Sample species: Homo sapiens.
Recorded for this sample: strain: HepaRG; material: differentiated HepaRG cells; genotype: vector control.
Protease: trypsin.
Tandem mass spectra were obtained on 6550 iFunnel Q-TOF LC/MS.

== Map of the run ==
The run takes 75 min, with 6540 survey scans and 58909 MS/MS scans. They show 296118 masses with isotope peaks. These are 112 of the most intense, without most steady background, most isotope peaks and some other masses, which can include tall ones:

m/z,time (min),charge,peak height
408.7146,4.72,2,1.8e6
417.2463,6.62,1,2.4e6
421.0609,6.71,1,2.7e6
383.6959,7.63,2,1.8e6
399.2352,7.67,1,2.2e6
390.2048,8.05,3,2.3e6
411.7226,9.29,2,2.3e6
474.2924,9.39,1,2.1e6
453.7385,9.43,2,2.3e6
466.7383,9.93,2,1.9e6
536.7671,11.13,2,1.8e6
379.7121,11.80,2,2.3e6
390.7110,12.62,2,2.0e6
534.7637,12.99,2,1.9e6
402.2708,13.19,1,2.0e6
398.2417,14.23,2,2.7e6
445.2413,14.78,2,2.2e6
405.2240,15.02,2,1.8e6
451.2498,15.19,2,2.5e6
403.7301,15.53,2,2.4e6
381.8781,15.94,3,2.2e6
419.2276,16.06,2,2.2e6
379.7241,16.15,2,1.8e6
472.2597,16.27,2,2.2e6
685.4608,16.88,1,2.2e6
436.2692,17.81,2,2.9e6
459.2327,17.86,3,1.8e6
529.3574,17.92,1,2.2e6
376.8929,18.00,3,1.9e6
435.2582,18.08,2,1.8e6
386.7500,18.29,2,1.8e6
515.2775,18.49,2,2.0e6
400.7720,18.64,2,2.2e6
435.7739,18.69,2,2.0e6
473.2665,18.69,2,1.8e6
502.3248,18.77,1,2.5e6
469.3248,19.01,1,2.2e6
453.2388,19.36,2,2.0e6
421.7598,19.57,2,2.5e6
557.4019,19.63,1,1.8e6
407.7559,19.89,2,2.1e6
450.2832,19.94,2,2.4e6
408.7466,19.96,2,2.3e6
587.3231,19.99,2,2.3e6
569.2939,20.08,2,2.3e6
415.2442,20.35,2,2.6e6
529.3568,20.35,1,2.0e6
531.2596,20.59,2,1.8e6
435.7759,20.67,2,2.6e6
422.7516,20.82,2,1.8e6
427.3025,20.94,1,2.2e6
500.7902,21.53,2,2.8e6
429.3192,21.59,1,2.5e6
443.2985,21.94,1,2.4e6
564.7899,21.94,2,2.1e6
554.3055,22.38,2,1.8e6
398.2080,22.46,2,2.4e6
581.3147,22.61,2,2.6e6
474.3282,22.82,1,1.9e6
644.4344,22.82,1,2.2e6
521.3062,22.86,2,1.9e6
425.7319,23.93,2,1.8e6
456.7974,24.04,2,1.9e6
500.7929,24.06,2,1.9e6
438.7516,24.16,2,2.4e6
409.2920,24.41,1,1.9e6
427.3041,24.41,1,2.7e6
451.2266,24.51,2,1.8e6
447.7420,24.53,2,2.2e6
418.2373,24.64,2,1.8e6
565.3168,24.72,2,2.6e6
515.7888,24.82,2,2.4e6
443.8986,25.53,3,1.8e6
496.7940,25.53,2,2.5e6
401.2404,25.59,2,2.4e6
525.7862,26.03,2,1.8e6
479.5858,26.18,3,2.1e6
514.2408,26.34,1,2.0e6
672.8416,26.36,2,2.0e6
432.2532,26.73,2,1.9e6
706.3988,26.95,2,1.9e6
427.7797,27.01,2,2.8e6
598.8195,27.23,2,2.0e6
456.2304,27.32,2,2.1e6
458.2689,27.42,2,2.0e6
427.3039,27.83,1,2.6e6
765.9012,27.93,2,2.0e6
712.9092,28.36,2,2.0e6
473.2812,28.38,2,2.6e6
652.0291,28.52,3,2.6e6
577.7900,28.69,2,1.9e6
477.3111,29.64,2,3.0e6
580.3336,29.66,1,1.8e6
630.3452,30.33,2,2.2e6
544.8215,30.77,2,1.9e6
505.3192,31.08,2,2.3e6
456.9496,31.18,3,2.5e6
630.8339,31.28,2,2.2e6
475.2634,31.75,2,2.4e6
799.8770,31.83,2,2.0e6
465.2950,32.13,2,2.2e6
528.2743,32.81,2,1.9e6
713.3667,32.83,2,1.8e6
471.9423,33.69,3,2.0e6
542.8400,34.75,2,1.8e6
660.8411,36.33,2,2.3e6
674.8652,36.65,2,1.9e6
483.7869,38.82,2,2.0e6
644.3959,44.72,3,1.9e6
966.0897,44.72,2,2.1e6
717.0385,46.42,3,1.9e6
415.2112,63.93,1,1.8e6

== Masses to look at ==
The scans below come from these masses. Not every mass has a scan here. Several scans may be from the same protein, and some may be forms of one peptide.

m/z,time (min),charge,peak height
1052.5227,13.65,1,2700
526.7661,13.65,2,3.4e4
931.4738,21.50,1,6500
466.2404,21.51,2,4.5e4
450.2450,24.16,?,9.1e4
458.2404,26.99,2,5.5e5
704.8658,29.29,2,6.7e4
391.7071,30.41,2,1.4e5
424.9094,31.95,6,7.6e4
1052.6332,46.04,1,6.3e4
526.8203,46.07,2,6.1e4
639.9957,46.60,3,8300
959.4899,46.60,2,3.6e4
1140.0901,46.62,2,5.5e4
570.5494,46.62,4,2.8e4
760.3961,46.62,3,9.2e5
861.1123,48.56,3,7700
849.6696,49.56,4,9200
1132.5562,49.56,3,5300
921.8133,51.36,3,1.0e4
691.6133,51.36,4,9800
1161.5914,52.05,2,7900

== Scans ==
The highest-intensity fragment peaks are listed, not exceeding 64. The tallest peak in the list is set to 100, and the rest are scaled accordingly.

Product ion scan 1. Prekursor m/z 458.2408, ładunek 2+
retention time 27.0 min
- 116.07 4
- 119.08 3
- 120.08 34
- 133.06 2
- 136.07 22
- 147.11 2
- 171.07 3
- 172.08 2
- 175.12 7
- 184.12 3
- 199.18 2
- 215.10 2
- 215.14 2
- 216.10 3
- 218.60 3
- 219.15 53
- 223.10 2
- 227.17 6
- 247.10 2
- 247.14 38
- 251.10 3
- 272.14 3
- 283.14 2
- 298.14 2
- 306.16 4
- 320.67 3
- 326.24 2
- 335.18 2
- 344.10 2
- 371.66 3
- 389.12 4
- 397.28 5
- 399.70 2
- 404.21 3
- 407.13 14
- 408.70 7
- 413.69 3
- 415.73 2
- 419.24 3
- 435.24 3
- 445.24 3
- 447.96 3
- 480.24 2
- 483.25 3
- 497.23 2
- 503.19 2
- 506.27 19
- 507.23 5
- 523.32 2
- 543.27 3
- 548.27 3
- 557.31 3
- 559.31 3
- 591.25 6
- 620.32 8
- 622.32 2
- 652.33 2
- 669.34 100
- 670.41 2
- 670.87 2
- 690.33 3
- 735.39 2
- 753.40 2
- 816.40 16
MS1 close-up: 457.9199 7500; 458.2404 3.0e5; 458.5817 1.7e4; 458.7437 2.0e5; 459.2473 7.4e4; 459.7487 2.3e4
Candidate: VFYSLMR (0.99)
From: Epoxide hydrolase 1 (EPHX1, P07099)
Peak labels: 669.34 -> y5, 219.15 -> a2, 247.14 -> b2, 120.08 -> imm F, 136.07 -> imm Y, 506.27 -> y4, 816.40 -> y6, 408.70 -> y6^2+, 175.12 -> y1, 306.16 -> y2, 419.24 -> y3, 497.23 -> b4, 399.70 -> y6-H2O^2+

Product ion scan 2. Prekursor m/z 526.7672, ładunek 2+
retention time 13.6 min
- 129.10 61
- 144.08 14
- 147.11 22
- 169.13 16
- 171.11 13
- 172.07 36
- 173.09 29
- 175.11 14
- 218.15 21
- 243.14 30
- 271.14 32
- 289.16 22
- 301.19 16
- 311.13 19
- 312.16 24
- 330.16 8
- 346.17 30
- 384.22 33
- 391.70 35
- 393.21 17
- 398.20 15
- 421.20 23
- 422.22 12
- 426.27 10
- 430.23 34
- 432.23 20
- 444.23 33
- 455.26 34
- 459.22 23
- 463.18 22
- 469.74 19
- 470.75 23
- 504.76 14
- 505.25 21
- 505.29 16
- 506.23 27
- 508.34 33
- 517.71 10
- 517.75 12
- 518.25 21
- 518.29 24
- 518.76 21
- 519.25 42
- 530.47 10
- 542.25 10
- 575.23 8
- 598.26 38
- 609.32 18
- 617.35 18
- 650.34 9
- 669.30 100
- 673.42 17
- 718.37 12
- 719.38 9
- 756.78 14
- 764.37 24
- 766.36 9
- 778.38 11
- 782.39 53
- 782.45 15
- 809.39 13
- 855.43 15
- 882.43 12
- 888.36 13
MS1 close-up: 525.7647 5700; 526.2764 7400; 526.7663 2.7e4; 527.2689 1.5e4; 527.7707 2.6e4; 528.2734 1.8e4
Candidate: (carb)-AGVLAGHDNR (0.85); or none of these (0.15)
From: Guanine nucleotide-binding protein G(I)/G(S)/G(T) subunit beta-2 (GNB2, P62879) (or a close relative)
Peak labels: 669.30 -> y6, 782.39 -> y7, 598.26 -> y5, 172.07 -> b2, 391.70 -> y7^2+, 455.26 -> b5, 384.22 -> b4, 271.14 -> b3, 243.14 -> a3, 764.37 -> b8, 289.16 -> y2, 518.76 -> precursor-NH3^2+ isotope, 518.25 -> precursor-NH3^2+, 432.23 -> y8-H2O^2+, 469.74 -> y9^2+, 175.11 -> y1, 144.08 -> a2, 517.75 -> precursor-H2O^2+

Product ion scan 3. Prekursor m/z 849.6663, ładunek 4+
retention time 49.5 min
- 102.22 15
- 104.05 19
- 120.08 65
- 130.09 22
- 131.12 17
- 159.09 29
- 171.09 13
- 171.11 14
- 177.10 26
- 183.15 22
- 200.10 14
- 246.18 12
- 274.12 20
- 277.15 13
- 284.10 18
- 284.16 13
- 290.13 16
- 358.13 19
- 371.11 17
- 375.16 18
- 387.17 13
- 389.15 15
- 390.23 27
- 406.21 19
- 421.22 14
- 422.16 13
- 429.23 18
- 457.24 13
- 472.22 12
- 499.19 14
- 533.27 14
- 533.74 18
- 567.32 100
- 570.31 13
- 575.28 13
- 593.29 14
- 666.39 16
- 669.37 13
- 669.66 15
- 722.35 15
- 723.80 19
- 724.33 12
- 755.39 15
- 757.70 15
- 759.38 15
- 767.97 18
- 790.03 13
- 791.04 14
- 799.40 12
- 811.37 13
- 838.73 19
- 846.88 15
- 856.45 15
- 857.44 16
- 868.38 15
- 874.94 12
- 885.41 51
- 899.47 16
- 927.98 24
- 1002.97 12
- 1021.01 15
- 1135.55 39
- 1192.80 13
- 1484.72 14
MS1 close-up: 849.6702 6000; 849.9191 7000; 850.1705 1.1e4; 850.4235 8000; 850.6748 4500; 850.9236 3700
Candidate: LGFQEFYIQGGDWGSLIC(cam)TNMAQLVPSHVK (0.90)
From: Epoxide hydrolase 1 (EPHX1, P07099)
Peak labels: 567.32 -> y5, 120.08 -> imm F, 885.41 -> b7, 1135.55 -> y21^2+, 159.09 -> imm W, 390.23 -> y7^2+, 927.98 -> y17^2+, 130.09 -> y1-NH3, 104.05 -> imm M, 358.13 -> QGGD internal, 899.47 -> y16^2+, 666.39 -> y6, 1021.01 -> y18^2+, 722.35 -> b6, 868.38 -> b7-NH3, 171.11 -> b2, 1484.72 -> y13, 533.27 -> y14^3+, 421.22 -> VPSH internal, 575.28 -> b5, 284.16 -> y5^2+, 246.18 -> y2, 799.40 -> y14^2+

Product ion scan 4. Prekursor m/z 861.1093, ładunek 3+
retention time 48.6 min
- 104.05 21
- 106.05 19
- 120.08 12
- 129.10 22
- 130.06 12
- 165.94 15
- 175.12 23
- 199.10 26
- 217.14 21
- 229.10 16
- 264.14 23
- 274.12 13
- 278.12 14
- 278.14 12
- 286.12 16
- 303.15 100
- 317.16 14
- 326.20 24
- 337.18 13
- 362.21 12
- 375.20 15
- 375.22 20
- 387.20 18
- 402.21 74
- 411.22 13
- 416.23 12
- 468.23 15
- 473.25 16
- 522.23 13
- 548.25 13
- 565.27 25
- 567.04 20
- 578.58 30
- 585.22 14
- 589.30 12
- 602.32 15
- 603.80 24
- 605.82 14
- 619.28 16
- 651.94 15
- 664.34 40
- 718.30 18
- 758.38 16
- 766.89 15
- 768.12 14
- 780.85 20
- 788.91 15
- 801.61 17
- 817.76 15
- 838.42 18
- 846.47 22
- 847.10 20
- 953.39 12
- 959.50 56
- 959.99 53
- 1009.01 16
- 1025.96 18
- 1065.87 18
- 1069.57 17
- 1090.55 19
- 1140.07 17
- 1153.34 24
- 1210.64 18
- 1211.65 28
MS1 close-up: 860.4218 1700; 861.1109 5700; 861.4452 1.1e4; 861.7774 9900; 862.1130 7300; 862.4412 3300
Candidate: (carb)-MKVYVPTGFSAFPFELLHTPEK (0.25); or MK(carb)VYVPTGFSAFPFELLHTPEK (0.10); or none of these (0.65)
From: Epoxide hydrolase 1 (EPHX1, P07099), if the peptide is right
Peak labels (best match): 303.15 -> b2, 402.21 -> b3, 959.50 -> y17^2+, 664.34 -> b5, 565.27 -> b4, 603.80 -> b11-H2O^2+, 129.10 -> y1-H2O, 104.05 -> imm M, 1090.55 -> y19^2+, 1210.64 -> y10, 1140.07 -> y20^2+, 758.38 -> y13^2+, 286.12 -> b2-NH3, 1009.01 -> y18^2+, 605.82 -> y10^2+, 548.25 -> b4-NH3, 362.21 -> VYV internal, 120.08 -> imm F

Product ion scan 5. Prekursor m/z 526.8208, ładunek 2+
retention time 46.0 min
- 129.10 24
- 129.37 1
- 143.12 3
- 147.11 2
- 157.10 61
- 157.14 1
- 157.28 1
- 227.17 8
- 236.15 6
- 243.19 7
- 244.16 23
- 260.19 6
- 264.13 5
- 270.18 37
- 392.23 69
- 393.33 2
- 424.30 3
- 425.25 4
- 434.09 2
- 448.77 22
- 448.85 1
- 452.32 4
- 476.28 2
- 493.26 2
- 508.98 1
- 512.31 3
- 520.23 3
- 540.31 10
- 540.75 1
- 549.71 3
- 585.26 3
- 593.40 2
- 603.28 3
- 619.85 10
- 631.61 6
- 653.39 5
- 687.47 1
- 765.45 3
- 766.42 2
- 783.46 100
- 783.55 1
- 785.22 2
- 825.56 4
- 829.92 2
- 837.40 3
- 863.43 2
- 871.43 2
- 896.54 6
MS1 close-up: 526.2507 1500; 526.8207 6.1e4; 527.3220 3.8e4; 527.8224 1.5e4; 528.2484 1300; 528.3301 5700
Candidate: (carb)-IIPLLTDPK (0.85); or none of these (0.15)
From: Epoxide hydrolase 1 (EPHX1, P07099)
Peak labels: 783.46 -> y7, 392.23 -> y7^2+, 157.10 -> b1, 270.18 -> b2, 129.10 -> a1, 244.16 -> y2, 448.77 -> y8^2+, 896.54 -> y8, 765.45 -> y7-H2O, 147.11 -> y1, 593.40 -> b5, 766.42 -> y7-NH3

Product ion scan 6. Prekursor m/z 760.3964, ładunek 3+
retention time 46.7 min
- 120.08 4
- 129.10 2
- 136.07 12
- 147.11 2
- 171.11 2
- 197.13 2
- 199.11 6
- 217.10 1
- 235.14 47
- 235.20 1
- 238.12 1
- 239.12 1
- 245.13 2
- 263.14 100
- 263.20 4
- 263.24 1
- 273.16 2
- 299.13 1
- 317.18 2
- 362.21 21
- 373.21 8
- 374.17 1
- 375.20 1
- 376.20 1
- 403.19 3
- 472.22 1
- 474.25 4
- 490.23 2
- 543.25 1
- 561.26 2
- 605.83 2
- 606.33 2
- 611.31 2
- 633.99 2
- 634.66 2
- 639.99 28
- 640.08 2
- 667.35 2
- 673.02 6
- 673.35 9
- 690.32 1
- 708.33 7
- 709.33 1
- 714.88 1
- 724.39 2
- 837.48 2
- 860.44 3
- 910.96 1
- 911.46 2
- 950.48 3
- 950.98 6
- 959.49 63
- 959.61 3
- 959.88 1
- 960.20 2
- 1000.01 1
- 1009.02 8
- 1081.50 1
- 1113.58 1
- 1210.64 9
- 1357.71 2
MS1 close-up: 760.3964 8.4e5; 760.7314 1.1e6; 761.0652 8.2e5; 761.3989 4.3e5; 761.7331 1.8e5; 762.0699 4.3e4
Candidate: VYVPTGFSAFPFELLHTPEK (0.99)
From: Epoxide hydrolase 1 (EPHX1, P07099)
Peak labels: 263.14 -> b2, 959.49 -> y17^2+, 235.14 -> a2, 639.99 -> y17^3+, 362.21 -> b3, 136.07 -> imm Y, 673.35 -> y18^3+ isotope, 1210.64 -> y10, 1009.02 -> y18^2+, 373.21 -> y3, 673.02 -> y18^3+, 199.11 -> PT internal, 950.98 -> y17-NH3^2+, 474.25 -> y4, 120.08 -> imm F, 860.44 -> y15^2+, 950.48 -> y17-H2O^2+, 403.19 -> PTGF internal, 724.39 -> y6, 171.11 -> PT-CO internal, 911.46 -> y16^2+ isotope, 1357.71 -> y11, 606.33 -> y10^2+ isotope, 561.26 -> PTGFSA internal, 245.13 -> b2-H2O, 197.13 -> VP internal, 837.48 -> y7, 605.83 -> y10^2+, 490.23 -> PTGFS internal, 611.31 -> y5, 129.10 -> y1-H2O, 147.11 -> y1, 1113.58 -> y9, 1000.01 -> y18-H2O^2+, 374.17 -> PFE internal, 714.88 -> y12^2+, 910.96 -> y16^2+

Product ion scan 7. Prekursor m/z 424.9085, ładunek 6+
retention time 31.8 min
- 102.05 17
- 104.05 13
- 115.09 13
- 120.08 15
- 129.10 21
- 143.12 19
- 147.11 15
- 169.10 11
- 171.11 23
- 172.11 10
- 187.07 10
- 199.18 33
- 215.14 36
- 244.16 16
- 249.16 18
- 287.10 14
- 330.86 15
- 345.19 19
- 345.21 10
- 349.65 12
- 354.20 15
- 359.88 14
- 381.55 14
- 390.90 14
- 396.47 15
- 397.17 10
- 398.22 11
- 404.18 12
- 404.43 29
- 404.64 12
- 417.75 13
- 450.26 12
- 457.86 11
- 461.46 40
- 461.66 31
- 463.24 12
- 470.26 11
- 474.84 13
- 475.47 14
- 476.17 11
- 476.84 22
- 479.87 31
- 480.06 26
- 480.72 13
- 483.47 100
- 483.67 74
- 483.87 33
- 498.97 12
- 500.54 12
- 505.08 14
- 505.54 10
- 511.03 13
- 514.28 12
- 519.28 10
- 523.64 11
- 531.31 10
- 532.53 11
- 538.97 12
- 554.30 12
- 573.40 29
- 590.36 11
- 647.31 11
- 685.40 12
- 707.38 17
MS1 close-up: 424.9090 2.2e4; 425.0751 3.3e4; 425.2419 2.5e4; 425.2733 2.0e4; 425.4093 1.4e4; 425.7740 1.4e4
Candidate: IEGLDIHFIHVKPPQLPAGHTPK (0.65); or none of these (0.35)
From: Epoxide hydrolase 1 (EPHX1, P07099), if the peptide is right
Peak labels: 215.14 -> a2, 129.10 -> y1-H2O, 345.19 -> y7-H2O^2+, 707.38 -> y7, 102.05 -> imm E, 244.16 -> y2, 354.20 -> y7^2+, 120.08 -> imm F, 147.11 -> y1, 381.55 -> y11^3+, 463.24 -> b8^2+, 514.28 -> y10-H2O^2+, 685.40 -> y13^2+, 345.21 -> y3

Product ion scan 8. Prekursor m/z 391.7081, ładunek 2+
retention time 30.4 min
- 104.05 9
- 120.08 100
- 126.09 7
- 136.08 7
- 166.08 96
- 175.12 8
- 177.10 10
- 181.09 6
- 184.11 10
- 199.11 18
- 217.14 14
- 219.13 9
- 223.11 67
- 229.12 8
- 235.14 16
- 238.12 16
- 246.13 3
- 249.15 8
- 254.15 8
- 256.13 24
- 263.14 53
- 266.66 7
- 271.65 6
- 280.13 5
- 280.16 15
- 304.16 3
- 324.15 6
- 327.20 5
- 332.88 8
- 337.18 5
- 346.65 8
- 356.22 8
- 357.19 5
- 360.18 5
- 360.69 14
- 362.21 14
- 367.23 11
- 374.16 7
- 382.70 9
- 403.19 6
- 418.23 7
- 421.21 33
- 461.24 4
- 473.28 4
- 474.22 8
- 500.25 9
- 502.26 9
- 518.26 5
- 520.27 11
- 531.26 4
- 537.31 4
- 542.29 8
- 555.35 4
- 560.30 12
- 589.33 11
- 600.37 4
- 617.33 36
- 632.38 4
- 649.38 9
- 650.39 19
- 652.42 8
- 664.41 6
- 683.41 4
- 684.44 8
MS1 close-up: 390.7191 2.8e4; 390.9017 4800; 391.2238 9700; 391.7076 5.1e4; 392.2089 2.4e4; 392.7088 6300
Candidate: VYVPTGF (0.75); or none of these (0.25)
From: Epoxide hydrolase 1 (EPHX1, P07099), if the peptide is right
Peak labels: 120.08 -> imm F, 166.08 -> y1, 223.11 -> y2, 263.14 -> b2, 617.33 -> b6, 421.21 -> y4, 256.13 -> PTG internal, 199.11 -> PT internal, 238.12 -> PTG-H2O internal, 362.21 -> b3, 560.30 -> b5, 520.27 -> y5, 589.33 -> a6, 502.26 -> y5-H2O, 382.70 -> precursor-H2O^2+, 542.29 -> b5-H2O, 136.08 -> imm Y, 403.19 -> y4-H2O, 461.24 -> YVPT internal

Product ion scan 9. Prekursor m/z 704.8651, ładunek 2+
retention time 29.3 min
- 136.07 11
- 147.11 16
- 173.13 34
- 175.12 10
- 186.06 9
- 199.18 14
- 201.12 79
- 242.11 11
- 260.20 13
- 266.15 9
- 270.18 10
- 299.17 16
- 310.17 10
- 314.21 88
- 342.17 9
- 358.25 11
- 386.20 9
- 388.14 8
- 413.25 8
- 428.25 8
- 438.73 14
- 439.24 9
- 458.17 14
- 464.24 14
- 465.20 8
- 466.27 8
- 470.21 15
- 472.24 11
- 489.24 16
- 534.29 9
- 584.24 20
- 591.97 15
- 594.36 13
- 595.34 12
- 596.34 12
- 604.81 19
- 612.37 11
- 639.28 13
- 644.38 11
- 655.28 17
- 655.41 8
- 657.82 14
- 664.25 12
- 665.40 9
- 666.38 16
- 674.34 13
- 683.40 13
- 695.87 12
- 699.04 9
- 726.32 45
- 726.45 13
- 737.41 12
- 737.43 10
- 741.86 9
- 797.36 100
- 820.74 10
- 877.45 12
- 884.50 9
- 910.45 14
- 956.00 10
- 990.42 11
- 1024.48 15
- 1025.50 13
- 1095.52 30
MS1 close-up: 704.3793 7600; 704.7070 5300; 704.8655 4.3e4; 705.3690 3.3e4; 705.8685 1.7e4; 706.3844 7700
Candidate: SLIANLAAANC(cam)YK (0.99)
From: Adenosine kinase (ADK, P55263)
Peak labels: 797.36 -> y7, 314.21 -> b3, 201.12 -> b2, 726.32 -> y6, 173.13 -> a2, 1095.52 -> y10, 584.24 -> y4, 604.81 -> y11^2+, 655.28 -> y5, 147.11 -> y1, 299.17 -> IAN internal, 666.38 -> b7-NH3, 1024.48 -> y9, 470.21 -> y3, 910.45 -> y8, 683.40 -> b7, 594.36 -> b6-H2O, 595.34 -> b6-NH3, 737.41 -> b8-NH3, 612.37 -> b6, 136.07 -> imm Y, 310.17 -> y2, 665.40 -> b7-H2O, 655.41 -> a7

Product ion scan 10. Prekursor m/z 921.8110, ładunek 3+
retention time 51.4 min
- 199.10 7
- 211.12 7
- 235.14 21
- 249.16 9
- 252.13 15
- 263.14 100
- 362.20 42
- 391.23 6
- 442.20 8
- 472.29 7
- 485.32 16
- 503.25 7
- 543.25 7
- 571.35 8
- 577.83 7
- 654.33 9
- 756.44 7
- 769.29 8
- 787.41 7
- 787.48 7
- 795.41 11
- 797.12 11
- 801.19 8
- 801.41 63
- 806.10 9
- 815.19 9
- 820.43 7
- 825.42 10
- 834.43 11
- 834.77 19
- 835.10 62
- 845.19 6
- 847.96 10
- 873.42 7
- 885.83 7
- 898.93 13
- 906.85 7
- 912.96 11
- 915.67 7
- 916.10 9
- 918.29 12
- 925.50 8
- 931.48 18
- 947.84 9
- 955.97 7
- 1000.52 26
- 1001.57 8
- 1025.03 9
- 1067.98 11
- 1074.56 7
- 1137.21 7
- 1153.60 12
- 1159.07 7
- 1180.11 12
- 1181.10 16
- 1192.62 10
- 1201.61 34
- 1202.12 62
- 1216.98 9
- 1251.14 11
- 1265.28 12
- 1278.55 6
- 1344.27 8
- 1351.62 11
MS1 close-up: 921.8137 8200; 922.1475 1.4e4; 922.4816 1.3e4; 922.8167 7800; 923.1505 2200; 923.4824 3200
Candidate: unknown

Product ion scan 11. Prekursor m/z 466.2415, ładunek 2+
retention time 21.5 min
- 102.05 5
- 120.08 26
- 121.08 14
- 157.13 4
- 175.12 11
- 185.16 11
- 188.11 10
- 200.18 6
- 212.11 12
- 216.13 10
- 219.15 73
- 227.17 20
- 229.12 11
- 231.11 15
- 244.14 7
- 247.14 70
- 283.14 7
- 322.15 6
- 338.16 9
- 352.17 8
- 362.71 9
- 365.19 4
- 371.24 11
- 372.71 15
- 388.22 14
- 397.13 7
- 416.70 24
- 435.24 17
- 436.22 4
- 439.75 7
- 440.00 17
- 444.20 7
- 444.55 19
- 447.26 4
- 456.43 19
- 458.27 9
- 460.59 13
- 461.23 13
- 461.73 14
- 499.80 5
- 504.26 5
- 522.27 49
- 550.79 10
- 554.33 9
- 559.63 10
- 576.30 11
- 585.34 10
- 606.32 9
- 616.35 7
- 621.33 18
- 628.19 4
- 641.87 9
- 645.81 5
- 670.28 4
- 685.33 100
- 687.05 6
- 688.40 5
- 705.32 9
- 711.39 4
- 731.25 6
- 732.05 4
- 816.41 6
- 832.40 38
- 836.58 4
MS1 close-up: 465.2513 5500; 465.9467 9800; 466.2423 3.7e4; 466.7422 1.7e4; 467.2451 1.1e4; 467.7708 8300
Against scan 1, this peptide measures about 16.00 Da heavier. The peaks in common include that scan's b2 and y1. Shifted by that mass: scan 1's y2 to 322.15, y3 to 435.24, y4 to 522.27, y5 to 685.33, y6 to 832.40.
Candidate: VFYSLM(ox)R (0.90)
From: Epoxide hydrolase 1 (EPHX1, P07099)
Peak labels: 685.33 -> y5, 219.15 -> a2, 247.14 -> b2, 522.27 -> y4, 832.40 -> y6, 120.08 -> imm F, 416.70 -> y6^2+, 621.33 -> y5-CH4SO, 435.24 -> y3, 175.12 -> y1, 371.24 -> y3-CH4SO, 458.27 -> y4-CH4SO, 322.15 -> y2, 504.26 -> y4-H2O

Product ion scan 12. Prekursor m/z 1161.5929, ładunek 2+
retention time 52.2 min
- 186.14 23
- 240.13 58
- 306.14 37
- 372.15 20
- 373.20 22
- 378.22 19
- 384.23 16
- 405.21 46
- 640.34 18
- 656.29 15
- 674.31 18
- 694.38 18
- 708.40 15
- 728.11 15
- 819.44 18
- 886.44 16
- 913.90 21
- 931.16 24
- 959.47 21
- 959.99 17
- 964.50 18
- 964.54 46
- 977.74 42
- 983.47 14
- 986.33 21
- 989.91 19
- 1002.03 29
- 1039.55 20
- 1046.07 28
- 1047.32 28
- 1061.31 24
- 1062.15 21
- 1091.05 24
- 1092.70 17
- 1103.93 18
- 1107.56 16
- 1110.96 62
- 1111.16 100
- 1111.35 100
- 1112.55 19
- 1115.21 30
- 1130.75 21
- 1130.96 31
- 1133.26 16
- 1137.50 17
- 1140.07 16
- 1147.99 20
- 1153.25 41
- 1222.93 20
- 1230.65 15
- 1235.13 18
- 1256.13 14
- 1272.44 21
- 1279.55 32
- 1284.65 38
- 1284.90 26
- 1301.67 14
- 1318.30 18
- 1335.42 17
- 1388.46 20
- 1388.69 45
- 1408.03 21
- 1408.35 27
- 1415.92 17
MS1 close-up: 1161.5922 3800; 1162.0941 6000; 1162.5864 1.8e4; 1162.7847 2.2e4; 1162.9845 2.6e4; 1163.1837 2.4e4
Candidate: unknown

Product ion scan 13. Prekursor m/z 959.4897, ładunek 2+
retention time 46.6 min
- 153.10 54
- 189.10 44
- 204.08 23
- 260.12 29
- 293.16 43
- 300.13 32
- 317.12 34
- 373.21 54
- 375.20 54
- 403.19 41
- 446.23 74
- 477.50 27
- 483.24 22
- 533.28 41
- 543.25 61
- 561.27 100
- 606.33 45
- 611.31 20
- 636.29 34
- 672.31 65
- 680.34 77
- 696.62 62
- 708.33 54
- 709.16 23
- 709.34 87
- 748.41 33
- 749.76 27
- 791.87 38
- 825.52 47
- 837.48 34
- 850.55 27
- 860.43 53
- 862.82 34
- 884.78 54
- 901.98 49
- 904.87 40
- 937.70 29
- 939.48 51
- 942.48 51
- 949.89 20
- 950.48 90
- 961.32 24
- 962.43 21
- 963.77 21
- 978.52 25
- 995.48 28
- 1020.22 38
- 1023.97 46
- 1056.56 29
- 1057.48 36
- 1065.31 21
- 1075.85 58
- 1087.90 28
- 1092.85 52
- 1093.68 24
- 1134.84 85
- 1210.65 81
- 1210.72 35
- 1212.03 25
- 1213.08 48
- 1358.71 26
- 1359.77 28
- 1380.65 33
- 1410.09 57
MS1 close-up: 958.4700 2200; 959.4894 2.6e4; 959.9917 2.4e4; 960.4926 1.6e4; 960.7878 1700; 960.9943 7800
Against scan 6, this peptide measures about 361.20 Da lighter. The two peak together, so the shorter may have broken off the longer in the ion source. Shared peaks include scan 6's y3, y5, y7 and y15^2+.
Candidate: PTGFSAFPFELLHTPEK (0.85); or none of these (0.15)
From: Epoxide hydrolase 1 (EPHX1, P07099)
Peak labels: 561.27 -> b6, 950.48 -> precursor-H2O^2+, 680.34 -> a7, 543.25 -> b6-H2O, 708.33 -> b7, 373.21 -> y3, 375.20 -> a4, 860.43 -> y15^2+, 403.19 -> b4, 837.48 -> y7, 611.31 -> y5

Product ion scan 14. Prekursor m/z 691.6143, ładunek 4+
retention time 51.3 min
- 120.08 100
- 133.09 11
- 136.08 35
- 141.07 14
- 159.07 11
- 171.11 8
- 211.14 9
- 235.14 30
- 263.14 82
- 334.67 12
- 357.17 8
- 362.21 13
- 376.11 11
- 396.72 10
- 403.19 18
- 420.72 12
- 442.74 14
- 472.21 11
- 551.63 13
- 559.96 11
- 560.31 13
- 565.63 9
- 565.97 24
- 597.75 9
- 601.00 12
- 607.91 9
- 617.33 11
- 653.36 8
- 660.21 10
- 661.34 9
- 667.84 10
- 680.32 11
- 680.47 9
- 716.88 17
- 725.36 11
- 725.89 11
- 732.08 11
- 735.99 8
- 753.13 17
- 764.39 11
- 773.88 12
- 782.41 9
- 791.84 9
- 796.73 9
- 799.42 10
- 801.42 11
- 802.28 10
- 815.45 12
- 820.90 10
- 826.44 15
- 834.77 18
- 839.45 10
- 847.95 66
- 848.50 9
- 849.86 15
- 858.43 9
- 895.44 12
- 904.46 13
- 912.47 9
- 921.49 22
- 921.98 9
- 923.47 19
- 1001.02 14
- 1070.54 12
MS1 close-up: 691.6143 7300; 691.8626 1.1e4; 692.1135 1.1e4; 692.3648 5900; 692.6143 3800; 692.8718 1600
Candidate: VYVPTGFSAFPFELLHTPEK(carb)WVR (0.35); or none of these (0.65)
From: Epoxide hydrolase 1 (EPHX1, P07099), if the peptide is right
Peak labels: 120.08 -> imm F, 263.14 -> b2, 847.95 -> y13^2+, 136.08 -> imm Y, 235.14 -> a2, 921.49 -> y14^2+, 403.19 -> PTGF internal, 716.88 -> y11-H2O^2+, 560.31 -> b5, 362.21 -> b3, 904.46 -> b9-H2O, 420.72 -> y6-NH3^2+, 617.33 -> b6, 764.39 -> b7, 801.42 -> y20^3+, 725.89 -> y11^2+, 799.42 -> y12^2+, 839.45 -> y6-H2O, 912.47 -> y14-H2O^2+, 565.63 -> y13^3+

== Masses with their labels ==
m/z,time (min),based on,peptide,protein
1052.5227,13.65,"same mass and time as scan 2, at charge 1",(carb)-AGVLAGHDNR,GNB2 (or a close relative)
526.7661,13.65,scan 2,(carb)-AGVLAGHDNR,GNB2 (or a close relative)
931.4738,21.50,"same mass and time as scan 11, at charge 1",VFYSLM(ox)R,EPHX1
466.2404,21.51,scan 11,VFYSLM(ox)R,EPHX1
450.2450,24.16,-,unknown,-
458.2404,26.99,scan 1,VFYSLMR,EPHX1
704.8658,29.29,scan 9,SLIANLAAANC(cam)YK,ADK
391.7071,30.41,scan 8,VYVPTGF (uncertain),"EPHX1, if the peptide is right"
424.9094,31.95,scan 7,IEGLDIHFIHVKPPQLPAGHTPK (uncertain),"EPHX1, if the peptide is right"
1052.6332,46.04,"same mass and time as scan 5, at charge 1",(carb)-IIPLLTDPK,EPHX1
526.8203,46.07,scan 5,(carb)-IIPLLTDPK,EPHX1
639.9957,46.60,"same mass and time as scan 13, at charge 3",PTGFSAFPFELLHTPEK,EPHX1
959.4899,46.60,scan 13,PTGFSAFPFELLHTPEK,EPHX1
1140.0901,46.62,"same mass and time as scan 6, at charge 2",VYVPTGFSAFPFELLHTPEK,EPHX1
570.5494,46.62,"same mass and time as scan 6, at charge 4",VYVPTGFSAFPFELLHTPEK,EPHX1
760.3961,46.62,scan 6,VYVPTGFSAFPFELLHTPEK,EPHX1
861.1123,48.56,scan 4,(carb)-MKVYVPTGFSAFPFELLHTPEK (only a guess),"EPHX1, if the peptide is right"
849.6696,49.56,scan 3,LGFQEFYIQGGDWGSLIC(cam)TNMAQLVPSHVK,EPHX1
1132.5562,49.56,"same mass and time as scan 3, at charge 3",LGFQEFYIQGGDWGSLIC(cam)TNMAQLVPSHVK,EPHX1
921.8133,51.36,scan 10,unknown,-
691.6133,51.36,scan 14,VYVPTGFSAFPFELLHTPEK(carb)WVR (only a guess),"EPHX1, if the peptide is right"
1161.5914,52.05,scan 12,unknown,-

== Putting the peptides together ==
- Scans 1, 3, 5, 6, 11 and 13: 5 peptides of Epoxide hydrolase 1 (EPHX1, P07099). These scans cover residues 160-168, 215-244, 289-295 and 392-411 of its 455 residues. Scans 4, 7, 8 and 14 may belong here too.